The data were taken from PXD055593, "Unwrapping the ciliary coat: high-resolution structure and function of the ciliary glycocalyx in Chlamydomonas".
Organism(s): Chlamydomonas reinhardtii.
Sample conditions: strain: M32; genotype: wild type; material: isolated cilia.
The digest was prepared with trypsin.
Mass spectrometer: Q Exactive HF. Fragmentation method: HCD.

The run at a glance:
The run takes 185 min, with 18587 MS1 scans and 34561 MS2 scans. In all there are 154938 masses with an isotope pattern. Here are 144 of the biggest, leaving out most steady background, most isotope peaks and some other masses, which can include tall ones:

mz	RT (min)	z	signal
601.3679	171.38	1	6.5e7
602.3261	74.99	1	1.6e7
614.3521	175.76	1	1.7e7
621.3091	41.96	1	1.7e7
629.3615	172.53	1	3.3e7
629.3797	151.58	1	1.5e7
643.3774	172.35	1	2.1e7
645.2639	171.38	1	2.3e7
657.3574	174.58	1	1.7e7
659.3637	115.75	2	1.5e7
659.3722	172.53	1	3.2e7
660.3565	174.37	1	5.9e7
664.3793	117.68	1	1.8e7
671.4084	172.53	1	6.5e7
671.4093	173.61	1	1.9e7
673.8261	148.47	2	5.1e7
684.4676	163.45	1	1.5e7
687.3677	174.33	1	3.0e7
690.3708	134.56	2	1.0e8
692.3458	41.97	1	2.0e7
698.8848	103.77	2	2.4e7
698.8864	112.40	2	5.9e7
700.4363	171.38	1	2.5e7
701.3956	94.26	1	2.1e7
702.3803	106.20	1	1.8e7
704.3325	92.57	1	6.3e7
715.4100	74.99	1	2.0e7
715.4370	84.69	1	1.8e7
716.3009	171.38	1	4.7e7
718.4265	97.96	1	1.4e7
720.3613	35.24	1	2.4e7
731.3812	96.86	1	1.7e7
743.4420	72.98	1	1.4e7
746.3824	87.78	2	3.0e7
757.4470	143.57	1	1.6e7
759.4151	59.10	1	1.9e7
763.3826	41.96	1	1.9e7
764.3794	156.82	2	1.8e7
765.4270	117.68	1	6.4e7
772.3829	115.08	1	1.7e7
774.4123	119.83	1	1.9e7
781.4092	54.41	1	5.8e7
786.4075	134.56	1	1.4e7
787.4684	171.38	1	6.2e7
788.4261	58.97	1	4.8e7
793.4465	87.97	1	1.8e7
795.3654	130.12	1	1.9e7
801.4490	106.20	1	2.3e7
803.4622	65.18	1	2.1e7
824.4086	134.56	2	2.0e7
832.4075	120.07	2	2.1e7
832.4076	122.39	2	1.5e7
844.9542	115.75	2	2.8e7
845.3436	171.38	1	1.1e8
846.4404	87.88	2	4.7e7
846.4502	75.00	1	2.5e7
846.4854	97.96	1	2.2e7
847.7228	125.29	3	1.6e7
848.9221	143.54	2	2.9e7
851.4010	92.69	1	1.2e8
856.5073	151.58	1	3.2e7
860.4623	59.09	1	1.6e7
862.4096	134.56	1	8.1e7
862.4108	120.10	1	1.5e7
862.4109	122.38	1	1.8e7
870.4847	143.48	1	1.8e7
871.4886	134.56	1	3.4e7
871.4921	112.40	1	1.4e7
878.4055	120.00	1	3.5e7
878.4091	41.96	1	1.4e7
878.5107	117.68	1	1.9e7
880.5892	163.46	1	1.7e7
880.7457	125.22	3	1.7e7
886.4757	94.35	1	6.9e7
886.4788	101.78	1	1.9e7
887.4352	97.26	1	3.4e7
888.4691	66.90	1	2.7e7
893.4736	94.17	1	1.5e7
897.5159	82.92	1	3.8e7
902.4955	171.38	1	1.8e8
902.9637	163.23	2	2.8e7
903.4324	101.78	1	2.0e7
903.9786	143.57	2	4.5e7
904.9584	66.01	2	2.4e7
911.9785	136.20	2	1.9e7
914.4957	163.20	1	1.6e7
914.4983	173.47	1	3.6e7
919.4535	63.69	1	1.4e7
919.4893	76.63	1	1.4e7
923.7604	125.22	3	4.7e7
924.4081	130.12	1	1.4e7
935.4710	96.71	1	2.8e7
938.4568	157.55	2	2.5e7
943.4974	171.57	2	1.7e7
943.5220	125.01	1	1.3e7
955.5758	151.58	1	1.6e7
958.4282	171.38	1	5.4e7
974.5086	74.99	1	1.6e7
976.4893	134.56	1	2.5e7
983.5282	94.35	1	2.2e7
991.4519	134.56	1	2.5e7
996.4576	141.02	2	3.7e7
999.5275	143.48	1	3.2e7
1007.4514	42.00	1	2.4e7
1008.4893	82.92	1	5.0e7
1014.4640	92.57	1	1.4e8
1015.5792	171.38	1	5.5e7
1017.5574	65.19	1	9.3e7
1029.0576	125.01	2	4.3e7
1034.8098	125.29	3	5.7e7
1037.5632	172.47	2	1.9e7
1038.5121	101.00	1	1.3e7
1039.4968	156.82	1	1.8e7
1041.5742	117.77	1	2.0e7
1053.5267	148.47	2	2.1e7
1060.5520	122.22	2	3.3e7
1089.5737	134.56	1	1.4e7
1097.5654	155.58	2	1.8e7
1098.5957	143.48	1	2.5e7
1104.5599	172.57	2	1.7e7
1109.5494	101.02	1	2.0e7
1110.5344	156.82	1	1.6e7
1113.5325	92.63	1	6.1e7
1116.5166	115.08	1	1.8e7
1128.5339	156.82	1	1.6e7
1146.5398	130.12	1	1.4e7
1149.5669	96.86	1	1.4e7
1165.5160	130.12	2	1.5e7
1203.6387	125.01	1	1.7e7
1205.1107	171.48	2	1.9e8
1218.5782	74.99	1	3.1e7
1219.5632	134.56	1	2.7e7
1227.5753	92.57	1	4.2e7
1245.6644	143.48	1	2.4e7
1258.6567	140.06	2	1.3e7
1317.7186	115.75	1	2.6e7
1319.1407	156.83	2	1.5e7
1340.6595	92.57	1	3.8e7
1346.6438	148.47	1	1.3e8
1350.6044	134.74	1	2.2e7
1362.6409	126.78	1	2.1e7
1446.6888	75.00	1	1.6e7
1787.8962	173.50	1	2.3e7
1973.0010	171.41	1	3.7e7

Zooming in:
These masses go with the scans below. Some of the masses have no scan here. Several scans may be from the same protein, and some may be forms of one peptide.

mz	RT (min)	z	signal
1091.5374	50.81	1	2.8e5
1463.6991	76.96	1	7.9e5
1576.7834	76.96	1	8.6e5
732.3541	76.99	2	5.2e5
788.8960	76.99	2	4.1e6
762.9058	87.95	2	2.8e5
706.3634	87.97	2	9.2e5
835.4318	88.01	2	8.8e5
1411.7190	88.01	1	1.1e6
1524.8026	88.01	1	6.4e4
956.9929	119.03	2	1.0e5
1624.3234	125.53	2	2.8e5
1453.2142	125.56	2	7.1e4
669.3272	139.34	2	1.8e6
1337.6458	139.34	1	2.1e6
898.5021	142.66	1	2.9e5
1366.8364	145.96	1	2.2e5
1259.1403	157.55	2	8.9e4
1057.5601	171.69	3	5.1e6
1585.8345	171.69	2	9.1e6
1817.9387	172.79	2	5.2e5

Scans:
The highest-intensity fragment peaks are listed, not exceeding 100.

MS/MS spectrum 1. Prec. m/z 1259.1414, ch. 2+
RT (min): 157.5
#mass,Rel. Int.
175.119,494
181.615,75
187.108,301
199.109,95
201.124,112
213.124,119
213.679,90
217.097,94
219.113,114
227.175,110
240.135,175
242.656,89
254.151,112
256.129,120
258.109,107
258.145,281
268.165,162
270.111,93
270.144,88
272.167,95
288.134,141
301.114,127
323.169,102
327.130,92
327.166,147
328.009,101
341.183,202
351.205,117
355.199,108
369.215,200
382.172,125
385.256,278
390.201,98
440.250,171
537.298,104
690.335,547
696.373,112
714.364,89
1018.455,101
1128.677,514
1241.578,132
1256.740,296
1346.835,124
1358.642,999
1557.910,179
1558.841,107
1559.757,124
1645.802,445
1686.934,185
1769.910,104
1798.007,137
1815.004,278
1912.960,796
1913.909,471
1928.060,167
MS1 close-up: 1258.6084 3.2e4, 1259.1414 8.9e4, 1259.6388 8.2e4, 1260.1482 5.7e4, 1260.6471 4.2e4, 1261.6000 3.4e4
Putative peptide: SVAFSLPAVSSLPAATAAADC[Carbamidomethyl]NAAVR (confidence 90%)
Source protein: Uncharacterized protein (CHLRE_09g392867v5, A0A2K3DCH9)
Marked peaks: 1358.642: y14, 1912.960: y20, 690.335: y6, 175.119: y1, 1645.802: y17, 187.108: b2, 258.145: b3, 341.183: internal-PAAT, 369.215: internal-SLPA, 240.135: b3-H2O, 268.165: internal-PAV, 355.199: internal-PAVS, 258.109: internal-AAD

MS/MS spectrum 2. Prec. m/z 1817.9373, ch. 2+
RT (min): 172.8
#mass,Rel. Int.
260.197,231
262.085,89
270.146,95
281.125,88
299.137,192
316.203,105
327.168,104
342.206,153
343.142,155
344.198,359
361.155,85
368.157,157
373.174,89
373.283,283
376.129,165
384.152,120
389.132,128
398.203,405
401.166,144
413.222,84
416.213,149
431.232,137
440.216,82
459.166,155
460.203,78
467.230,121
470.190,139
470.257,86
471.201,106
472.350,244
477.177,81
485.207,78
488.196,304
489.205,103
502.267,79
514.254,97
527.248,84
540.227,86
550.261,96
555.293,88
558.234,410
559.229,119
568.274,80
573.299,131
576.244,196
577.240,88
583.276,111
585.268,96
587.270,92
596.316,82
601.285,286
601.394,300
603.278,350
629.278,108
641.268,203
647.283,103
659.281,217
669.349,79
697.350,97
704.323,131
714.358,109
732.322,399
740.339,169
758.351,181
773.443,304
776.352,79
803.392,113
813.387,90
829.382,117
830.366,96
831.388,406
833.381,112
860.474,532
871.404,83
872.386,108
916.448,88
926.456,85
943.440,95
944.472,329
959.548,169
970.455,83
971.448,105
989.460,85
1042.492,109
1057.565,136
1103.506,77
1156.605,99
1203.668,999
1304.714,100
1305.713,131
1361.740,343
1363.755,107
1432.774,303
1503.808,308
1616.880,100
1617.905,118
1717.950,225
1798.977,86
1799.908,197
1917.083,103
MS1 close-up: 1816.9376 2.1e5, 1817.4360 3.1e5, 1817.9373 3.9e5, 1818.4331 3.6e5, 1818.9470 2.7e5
Putative peptide: TVSGAC[Carbamidomethyl]TVASDATGYYLVVTLAAGTPFVSGDEVLIK as its M+2 isotope (confidence 90%)
Source protein: Uncharacterized protein (CHLRE_09g392867v5, A0A2K3DCH9)
Marked peaks: 1203.668: y11, 860.474: y8, 558.234: b6-H2O, 398.203: b5-H2O, 344.198: internal-PFV, 603.278: internal-PFVSGD, 1361.740: y13, 1503.808: y15, 773.443: y7, 1432.774: y14, 601.394: y5, 373.283: y3, 472.350: y4, 260.197: y2, 1717.950: y17, 659.281: b7-H2O, 576.244: b6, 758.351: b8-H2O, 959.548: y9, 376.129: internal-SGAC[Carbamidomethyl], 343.142: internal-C[Carbamidomethyl]TV-H2O, 342.206: internal-EVL, 416.213: b5, 401.166: internal-GDEV, 431.232: internal-PFVS, 1305.713: y12 13C, 389.132: internal-SGDE, 829.382: b9-H2O, 327.168: b4-H2O, 1304.714: y12, 1616.880: y16, 270.146: b3-H2O, 373.174: internal-VASD, 361.155: internal-C[Carbamidomethyl]TV, 485.207: internal-TGYY

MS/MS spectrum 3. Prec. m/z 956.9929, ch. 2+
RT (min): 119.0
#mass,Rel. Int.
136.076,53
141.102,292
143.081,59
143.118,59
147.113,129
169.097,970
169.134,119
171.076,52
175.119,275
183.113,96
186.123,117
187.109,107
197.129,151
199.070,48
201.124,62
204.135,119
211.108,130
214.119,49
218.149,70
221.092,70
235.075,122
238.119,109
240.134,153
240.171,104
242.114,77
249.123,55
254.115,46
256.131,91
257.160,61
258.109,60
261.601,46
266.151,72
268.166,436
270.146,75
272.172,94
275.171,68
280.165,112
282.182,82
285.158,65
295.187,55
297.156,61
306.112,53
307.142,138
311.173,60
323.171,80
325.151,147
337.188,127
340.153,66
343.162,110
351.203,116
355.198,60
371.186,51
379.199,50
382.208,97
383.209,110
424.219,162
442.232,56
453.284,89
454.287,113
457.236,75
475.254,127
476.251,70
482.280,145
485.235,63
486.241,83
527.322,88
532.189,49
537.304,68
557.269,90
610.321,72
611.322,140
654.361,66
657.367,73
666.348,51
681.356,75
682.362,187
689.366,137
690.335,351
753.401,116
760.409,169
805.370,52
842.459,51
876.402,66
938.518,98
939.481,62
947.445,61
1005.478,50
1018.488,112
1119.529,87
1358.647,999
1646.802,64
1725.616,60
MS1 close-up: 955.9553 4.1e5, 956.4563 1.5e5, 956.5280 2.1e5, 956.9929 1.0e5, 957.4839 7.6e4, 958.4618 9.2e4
Compared with scan 1, the neutral mass is about 604.30 Da lighter. The peaks in common include that scan's y1, y6 and y14.
Putative peptide: PAVSSLPAATAAADC[Carbamidomethyl]NAAVR (confidence 99%)
Source protein: Uncharacterized protein (CHLRE_09g392867v5, A0A2K3DCH9)
Marked peaks: 1358.647: y14, 169.097: b2, 268.166: b3, 690.335: y6, 141.102: a2, 175.119: y1, 424.219: b5-H2O, 240.134: internal-PAA, 337.188: b4-H2O, 1018.488: y10, 187.109: internal-VS, 240.171: a3, 183.113: internal-SL-H2O, 1119.529: y11, 282.182: internal-LPA, 537.304: b6-H2O, 876.402: y8, 201.124: internal-SL, 257.160: y2-NH3, 947.445: y9, 355.198: b4, 258.109: internal-AAD, 143.081: internal-AA, 442.232: b5, 805.370: y7, 214.119: internal-AAA

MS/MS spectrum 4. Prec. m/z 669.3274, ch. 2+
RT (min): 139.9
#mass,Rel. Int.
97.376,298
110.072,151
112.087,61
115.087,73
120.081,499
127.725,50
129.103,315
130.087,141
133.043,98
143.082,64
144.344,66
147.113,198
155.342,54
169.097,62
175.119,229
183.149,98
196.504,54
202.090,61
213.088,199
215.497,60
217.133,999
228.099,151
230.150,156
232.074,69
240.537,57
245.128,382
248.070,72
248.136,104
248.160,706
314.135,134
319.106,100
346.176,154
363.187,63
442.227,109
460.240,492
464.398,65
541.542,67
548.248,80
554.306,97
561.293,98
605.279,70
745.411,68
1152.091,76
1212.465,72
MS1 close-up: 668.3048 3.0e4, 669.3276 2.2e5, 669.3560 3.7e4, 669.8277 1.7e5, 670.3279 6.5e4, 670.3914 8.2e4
Putative peptide: PFTSC[Carbamidomethyl]ALTPDTK (confidence 99%)
Source protein: Uncharacterized protein (CHLRE_09g392867v5, A0A2K3DCH9)
Marked peaks: 217.133: a2, 248.160: y2, 120.081: imm. F, 460.240: y4, 245.128: b2, 129.103: y1-H2O, 213.088: internal-PD, 147.113: y1, 230.150: y2-H2O, 346.176: b3, 130.087: y1-NH3, 314.135: internal-TPD, 442.227: y4-H2O, 319.106: internal-SC[Carbamidomethyl]A, 133.043: imm. C(cam), 561.293: y5, 248.070: internal-SC[Carbamidomethyl], 232.074: internal-C[Carbamidomethyl]A, 745.411: y7, 363.187: y3

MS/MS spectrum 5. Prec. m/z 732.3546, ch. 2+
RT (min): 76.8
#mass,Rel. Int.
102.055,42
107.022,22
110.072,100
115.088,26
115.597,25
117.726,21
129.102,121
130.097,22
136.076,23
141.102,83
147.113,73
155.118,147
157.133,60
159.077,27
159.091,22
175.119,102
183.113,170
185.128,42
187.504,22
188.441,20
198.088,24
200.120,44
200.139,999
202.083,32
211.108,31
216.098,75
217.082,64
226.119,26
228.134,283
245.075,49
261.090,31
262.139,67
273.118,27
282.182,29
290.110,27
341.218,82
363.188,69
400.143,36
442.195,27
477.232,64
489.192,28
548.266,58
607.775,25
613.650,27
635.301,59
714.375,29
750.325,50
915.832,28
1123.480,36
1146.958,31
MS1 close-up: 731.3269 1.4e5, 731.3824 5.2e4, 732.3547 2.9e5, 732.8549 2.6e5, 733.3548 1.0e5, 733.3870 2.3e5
Putative peptide: NILASNTDSANTDK (confidence 99%)
Source protein: Uncharacterized protein (CHLRE_09g392867v5, A0A2K3DCH9)
Marked peaks: 200.139: a2, 228.134: b2, 129.102: y1-H2O, 341.218: b3, 216.098: internal-NT, 147.113: y1, 363.188: y3, 262.139: y2, 217.082: internal-TD, 477.232: y4, 157.133: internal-LA-CO, 635.301: y6, 548.266: y5, 750.325: y7, 185.128: internal-LA, 1123.480: y11, 202.083: internal-SN, 211.108: b2-NH3, 714.375: b7, 159.077: internal-AS, 273.118: internal-ASN, 198.088: internal-NT-H2O

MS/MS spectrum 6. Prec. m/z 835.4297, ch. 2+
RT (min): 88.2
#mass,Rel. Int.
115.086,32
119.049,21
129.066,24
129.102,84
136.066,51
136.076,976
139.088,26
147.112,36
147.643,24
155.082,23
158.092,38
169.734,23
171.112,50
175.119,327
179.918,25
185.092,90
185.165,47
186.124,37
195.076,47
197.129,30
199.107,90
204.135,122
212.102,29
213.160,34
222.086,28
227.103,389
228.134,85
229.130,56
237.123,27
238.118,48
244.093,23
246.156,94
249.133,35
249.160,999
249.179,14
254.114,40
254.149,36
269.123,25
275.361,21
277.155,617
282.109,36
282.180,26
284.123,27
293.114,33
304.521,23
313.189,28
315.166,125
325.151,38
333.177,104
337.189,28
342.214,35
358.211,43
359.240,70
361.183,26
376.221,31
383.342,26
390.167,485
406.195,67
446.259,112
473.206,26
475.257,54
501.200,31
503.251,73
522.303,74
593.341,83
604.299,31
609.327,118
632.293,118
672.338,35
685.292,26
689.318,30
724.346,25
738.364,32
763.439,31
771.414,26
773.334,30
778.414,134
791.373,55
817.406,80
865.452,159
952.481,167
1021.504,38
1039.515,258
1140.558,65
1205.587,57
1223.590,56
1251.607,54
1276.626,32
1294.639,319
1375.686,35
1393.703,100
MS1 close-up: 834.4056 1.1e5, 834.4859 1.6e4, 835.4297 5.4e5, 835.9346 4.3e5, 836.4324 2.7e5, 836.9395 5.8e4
Putative peptide: YLVAT[Dehydrated]TSSSGQAYIAR (confidence 85%)
Source protein: Uncharacterized protein (CHLRE_09g392867v5, A0A2K3DCH9)
Marked peaks: 249.160: a2, 136.076: imm. Y, 277.155: b2, 175.119: y1, 1294.639: y13, 1039.515: y10, 952.481: y9, 865.452: y8, 778.414: y7, 1393.703: y14, 246.156: y2, 185.092: internal-T[Dehydrated]T, 593.341: y5, 522.303: y4, 359.240: y3, 1140.558: y11, 1205.587: y12-H2O, 1223.590: y12, 229.130: y2-NH3, 171.112: internal-VA, 185.165: internal-LV-CO, 358.211: b3-H2O, 1021.504: y10-H2O, 158.092: y1-NH3, 254.149: internal-VAT[Dehydrated], 342.214: y3-NH3, 1375.686: y14-H2O, 213.160: internal-LV, 1276.626: y13-H2O, 376.221: b3, 155.082: internal-AT[Dehydrated]

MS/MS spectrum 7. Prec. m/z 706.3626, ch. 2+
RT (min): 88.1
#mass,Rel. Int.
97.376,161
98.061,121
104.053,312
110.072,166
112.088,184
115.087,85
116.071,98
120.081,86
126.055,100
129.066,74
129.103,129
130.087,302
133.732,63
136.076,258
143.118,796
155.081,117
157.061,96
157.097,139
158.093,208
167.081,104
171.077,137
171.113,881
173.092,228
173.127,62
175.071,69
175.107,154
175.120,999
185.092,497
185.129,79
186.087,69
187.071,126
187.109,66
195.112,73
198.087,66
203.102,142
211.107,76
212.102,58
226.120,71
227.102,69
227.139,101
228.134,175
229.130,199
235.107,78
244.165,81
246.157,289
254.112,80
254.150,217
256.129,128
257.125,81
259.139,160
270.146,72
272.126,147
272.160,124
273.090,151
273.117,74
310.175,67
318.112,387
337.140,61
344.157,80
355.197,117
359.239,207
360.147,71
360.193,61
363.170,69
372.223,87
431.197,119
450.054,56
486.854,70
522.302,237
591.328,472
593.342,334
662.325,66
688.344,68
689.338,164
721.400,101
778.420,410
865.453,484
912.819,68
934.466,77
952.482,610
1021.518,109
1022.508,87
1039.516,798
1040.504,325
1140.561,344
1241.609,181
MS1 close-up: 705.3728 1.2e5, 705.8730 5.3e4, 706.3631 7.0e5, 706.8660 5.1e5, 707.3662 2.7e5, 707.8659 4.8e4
Compared with scan 6, the neutral mass is about 258.13 Da lighter. Shared peaks include scan 6's y3, y4, y5, y7, y8, y9, y10 and y11.
Putative peptide: VATTSSSGQAYIAR (confidence 99%)
Source protein: Uncharacterized protein (CHLRE_09g392867v5, A0A2K3DCH9)
Marked peaks: 175.120: y1, 171.113: b2, 1039.516: y10, 143.118: a2, 952.482: y9, 185.092: internal-TT-H2O, 865.453: y8, 778.420: y7, 1140.561: y11, 593.342: y5, 246.157: y2, 136.076: imm. Y, 522.302: y4, 173.092: internal-AT, 254.150: b3-H2O, 158.093: y1-NH3, 359.239: y3, 229.130: y2-NH3, 112.088: imm. R-NH3, 1241.609: y12, 175.107: internal-TT-CO, 203.102: internal-TT, 272.160: b3, 155.081: internal-AT-H2O, 355.197: b4-H2O, 721.400: y6, 157.061: internal-SS-H2O, 257.125: internal-GQA, 244.165: a3, 344.157: internal-SGQA, 185.129: internal-IA, 235.107: internal-AY, 934.466: y9-H2O, 273.117: internal-SGQ, 175.071: internal-SS, 186.087: internal-GQ

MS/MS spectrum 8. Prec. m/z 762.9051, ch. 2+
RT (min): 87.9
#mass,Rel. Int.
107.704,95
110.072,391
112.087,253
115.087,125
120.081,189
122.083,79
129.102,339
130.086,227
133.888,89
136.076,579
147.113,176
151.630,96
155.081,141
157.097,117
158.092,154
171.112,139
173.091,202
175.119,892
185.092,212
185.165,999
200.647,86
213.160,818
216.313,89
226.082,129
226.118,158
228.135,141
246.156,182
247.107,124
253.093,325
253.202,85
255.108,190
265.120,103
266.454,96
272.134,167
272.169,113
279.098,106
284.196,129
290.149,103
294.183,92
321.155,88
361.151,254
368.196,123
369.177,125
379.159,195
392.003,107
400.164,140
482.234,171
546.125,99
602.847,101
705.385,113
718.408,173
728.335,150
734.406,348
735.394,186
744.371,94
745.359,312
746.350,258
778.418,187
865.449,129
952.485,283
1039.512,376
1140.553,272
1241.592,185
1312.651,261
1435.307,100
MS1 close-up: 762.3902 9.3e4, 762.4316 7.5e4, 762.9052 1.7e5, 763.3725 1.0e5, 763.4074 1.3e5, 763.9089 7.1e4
Compared with scan 7, this peptide measures about 113.08 Da heavier. The two peak together, so the shorter may have broken off the longer in the ion source. Recurring here: that scan's y1, y2, y7, y8, y9, y10, y11 and y12. Shifted by that mass: scan 7's b2 to 284.196 (b3 here).
Putative peptide: LVATTSSSGQAYIAR (confidence 99%)
Source protein: Uncharacterized protein (CHLRE_09g392867v5, A0A2K3DCH9)
Marked peaks: 185.165: a2, 175.119: y1, 213.160: b2, 136.076: imm. Y, 1039.512: y10, 952.485: y9, 1140.553: y11, 1312.651: y13, 112.087: imm. R-NH3, 173.091: internal-AT, 778.418: y7, 1241.592: y12, 246.156: y2, 158.092: y1-NH3, 155.081: internal-AT-H2O, 171.112: internal-VA, 284.196: b3, 865.449: y8

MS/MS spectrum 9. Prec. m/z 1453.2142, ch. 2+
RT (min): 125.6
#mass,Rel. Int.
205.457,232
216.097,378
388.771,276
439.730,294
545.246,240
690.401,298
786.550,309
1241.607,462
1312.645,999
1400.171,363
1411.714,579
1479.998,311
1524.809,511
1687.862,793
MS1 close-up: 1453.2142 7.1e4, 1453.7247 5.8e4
Putative peptide: LASNTDSANTDKYLVATTSSSGQAYIAR (confidence 60%)
Source protein: Uncharacterized protein (CHLRE_09g392867v5, A0A2K3DCH9), if the peptide is right
Marked peaks: 1312.645: y13, 1687.862: y16, 1411.714: y14, 1524.809: y15, 1241.607: y12, 216.097: internal-NT

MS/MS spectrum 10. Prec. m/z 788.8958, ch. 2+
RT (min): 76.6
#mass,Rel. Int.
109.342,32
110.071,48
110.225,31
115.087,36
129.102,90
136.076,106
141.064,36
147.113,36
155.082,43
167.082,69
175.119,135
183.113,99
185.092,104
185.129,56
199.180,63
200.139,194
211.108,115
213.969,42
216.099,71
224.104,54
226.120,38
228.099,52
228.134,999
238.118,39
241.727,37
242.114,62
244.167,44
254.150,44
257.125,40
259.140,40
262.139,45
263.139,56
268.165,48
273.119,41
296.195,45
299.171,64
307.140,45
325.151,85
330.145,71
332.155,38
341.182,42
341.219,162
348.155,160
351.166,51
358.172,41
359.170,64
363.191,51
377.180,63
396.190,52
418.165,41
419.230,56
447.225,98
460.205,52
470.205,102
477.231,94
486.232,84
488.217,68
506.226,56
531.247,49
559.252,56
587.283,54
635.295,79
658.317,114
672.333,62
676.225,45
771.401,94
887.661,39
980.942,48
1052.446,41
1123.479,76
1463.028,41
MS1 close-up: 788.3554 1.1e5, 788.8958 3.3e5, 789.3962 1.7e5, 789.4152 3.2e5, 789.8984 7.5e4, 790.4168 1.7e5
Compared with scan 5, this peptide measures about 113.08 Da heavier. The two peak together, so the shorter may have broken off the longer in the ion source. The peaks in common include scan 5's y1, y2, y3, y4, y6 and y11. Shifted by that mass: that scan's b2 to 341.219 (b3 here).
Putative peptide: INILASNTDSANTDK (confidence 99%)
Source protein: Uncharacterized protein (CHLRE_09g392867v5, A0A2K3DCH9)
Marked peaks: 228.134: b2, 200.139: a2, 341.219: b3, 211.108: b2-NH3, 477.231: y4, 129.102: y1-H2O, 635.295: y6, 1123.479: y11, 460.205: y4-NH3, 363.191: y3, 531.247: y5-NH3, 262.139: y2, 273.119: internal-ASN, 1052.446: y10, 147.113: y1

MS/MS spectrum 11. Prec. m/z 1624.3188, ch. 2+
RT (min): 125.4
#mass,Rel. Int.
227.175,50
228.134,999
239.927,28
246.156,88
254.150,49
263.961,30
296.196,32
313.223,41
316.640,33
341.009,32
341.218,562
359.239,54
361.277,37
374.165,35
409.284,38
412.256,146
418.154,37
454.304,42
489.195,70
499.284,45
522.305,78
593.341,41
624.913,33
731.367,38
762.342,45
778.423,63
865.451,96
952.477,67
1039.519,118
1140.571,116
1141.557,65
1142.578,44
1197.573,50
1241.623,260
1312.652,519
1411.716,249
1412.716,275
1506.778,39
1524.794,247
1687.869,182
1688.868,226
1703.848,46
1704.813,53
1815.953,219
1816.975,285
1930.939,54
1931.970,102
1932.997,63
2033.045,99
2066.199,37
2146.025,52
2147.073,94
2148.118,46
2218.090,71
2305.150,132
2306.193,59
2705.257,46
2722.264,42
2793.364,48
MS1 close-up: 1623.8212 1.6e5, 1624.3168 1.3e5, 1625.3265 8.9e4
Putative peptide: INILASNTDSAN[Deamidated]TDKYLVATTSSSGQAYIAR as its M+1 isotope (confidence 90%)
Source protein: Uncharacterized protein (CHLRE_09g392867v5, A0A2K3DCH9)
Marked peaks: 228.134: b2, 341.218: b3, 1312.652: y13, 1412.716: y14 13C, 1241.623: y12, 1411.716: y14, 1524.794: y15, 1688.868: y16 13C, 1815.953: y17, 1687.869: y16, 412.256: internal-NILA, 2305.150: y22, 1039.519: y10, 1140.571: y11, 865.451: y8, 2147.073: y20, 246.156: y2, 522.305: y4, 2218.090: y21, 952.477: y9, 778.423: y7, 359.239: y3, 1704.813: b16-H2O, 227.175: internal-IL, 1197.573: b12-H2O, 2793.364: y27, 2705.257: y26-NH3, 2722.264: y26, 454.304: b4, 313.223: a3, 593.341: y5, 1506.778: y15-H2O, 418.154: internal-SNTD, 374.165: internal-ASNT

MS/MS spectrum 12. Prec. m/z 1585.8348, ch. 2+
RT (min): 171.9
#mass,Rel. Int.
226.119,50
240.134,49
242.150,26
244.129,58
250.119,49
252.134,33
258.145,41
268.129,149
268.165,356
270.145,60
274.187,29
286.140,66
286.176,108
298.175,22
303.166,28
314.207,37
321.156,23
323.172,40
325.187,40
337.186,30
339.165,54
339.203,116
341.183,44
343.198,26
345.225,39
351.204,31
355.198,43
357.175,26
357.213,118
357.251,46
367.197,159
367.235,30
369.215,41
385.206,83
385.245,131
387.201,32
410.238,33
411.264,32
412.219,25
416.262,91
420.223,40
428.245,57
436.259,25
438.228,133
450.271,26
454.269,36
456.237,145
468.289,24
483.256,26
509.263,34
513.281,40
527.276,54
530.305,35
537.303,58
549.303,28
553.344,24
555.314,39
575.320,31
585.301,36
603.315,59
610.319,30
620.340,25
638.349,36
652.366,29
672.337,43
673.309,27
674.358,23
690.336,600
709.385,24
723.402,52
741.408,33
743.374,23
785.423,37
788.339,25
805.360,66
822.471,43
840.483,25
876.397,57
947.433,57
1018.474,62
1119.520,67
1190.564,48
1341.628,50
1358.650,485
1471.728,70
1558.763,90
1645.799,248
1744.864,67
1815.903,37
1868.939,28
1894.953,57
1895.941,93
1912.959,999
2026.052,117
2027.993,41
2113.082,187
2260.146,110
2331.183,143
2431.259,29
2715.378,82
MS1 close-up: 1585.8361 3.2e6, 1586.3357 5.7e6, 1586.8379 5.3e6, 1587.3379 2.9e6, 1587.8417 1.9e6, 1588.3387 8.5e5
Relative to scan 1, this peptide measures about 653.39 Da heavier. Recurring here: scan 1's y6, y14, y17 and y20. Moved by the same mass: scan 1's b2 to 840.483 (b9 here).
Putative peptide: ATLVAPTSVAFSLPAVSSLPAATAAADC[Carbamidomethyl]NAAVR (confidence 99%)
Source protein: Uncharacterized protein (CHLRE_09g392867v5, A0A2K3DCH9)
Marked peaks: 1912.959: y20, 690.336: y6, 1358.650: y14, 268.165: b3-H2O, 1645.799: y17, 2113.082: y22, 268.129: internal-PTS-H2O, 2331.183: y24, 385.245: b4, 2026.052: y21, 2260.146: y23, 286.176: b3, 1895.941: y20-NH3, 416.262: y4, 1558.763: y16, 385.206: internal-PTSV, 2715.378: y28, 1471.728: y15, 1119.520: y11, 1744.864: y18, 805.360: y7, 286.140: internal-PTS, 1018.474: y10, 270.145: internal-APT, 603.315: internal-PTSVAF, 244.129: internal-AAT, 1894.953: y20-H2O, 876.397: y8, 947.433: y9, 723.402: b8-H2O, 1341.628: y14-NH3, 226.119: internal-AAT-H2O, 240.134: internal-PAA, 1190.564: y12, 357.251: a4, 341.183: internal-PAAT, 355.198: internal-PAVS, 822.471: b9-H2O, 258.145: internal-SVA, 369.215: internal-VAPT, 513.281: y5-NH3, 555.314: internal-PAVSSL, 345.225: y3, 314.207: internal-TLV, 1815.903: y19, 530.305: y5, 741.408: b8, 252.134: internal-APT-H2O, 367.235: b4-H2O, 274.187: y2, 673.309: y6-NH3, 357.175: internal-APTS, 483.256: internal-PAATAA, 242.150: internal-AAV, 840.483: b9, 412.219: internal-PAATA, 788.339: y7-NH3, 298.175: internal-SLP

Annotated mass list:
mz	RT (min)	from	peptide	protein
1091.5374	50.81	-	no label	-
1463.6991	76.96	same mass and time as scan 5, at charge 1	NILASNTDSANTDK	Uncharacterized protein (A0A2K3DCH9)
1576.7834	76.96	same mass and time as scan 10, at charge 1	INILASNTDSANTDK	Uncharacterized protein (A0A2K3DCH9)
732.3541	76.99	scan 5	NILASNTDSANTDK	Uncharacterized protein (A0A2K3DCH9)
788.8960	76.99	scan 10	INILASNTDSANTDK	Uncharacterized protein (A0A2K3DCH9)
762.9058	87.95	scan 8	LVATTSSSGQAYIAR	Uncharacterized protein (A0A2K3DCH9)
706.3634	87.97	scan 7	VATTSSSGQAYIAR	Uncharacterized protein (A0A2K3DCH9)
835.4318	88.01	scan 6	YLVAT[Dehydrated]TSSSGQAYIAR	Uncharacterized protein (A0A2K3DCH9)
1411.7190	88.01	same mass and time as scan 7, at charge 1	VATTSSSGQAYIAR	Uncharacterized protein (A0A2K3DCH9)
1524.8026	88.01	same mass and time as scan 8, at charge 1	LVATTSSSGQAYIAR	Uncharacterized protein (A0A2K3DCH9)
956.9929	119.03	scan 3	PAVSSLPAATAAADC[Carbamidomethyl]NAAVR	Uncharacterized protein (A0A2K3DCH9)
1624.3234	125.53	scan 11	INILASNTDSAN[Deamidated]TDKYLVATTSSSGQAYIAR as its M+1 isotope	Uncharacterized protein (A0A2K3DCH9)
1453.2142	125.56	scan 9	LASNTDSANTDKYLVATTSSSGQAYIAR (uncertain)	Uncharacterized protein (A0A2K3DCH9), if the peptide is right
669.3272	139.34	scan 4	PFTSC[Carbamidomethyl]ALTPDTK	Uncharacterized protein (A0A2K3DCH9)
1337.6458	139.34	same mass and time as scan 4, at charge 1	PFTSC[Carbamidomethyl]ALTPDTK	Uncharacterized protein (A0A2K3DCH9)
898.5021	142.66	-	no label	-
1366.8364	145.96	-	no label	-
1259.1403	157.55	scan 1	SVAFSLPAVSSLPAATAAADC[Carbamidomethyl]NAAVR	Uncharacterized protein (A0A2K3DCH9)
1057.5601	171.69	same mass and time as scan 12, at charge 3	ATLVAPTSVAFSLPAVSSLPAATAAADC[Carbamidomethyl]NAAVR	Uncharacterized protein (A0A2K3DCH9)
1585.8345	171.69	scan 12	ATLVAPTSVAFSLPAVSSLPAATAAADC[Carbamidomethyl]NAAVR	Uncharacterized protein (A0A2K3DCH9)
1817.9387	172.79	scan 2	TVSGAC[Carbamidomethyl]TVASDATGYYLVVTLAAGTPFVSGDEVLIK as its M+2 isotope	Uncharacterized protein (A0A2K3DCH9)

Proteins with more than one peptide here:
- Scans 1, 2, 3, 4, 5, 6, 7, 8, 10, 11 and 12: 11 peptides of Uncharacterized protein (CHLRE_09g392867v5, A0A2K3DCH9). These scans cover residues 3292-3322, 3377-3412, 3552-3584 and 3596-3607 of its 4389 residues. Scan 9 may belong here too.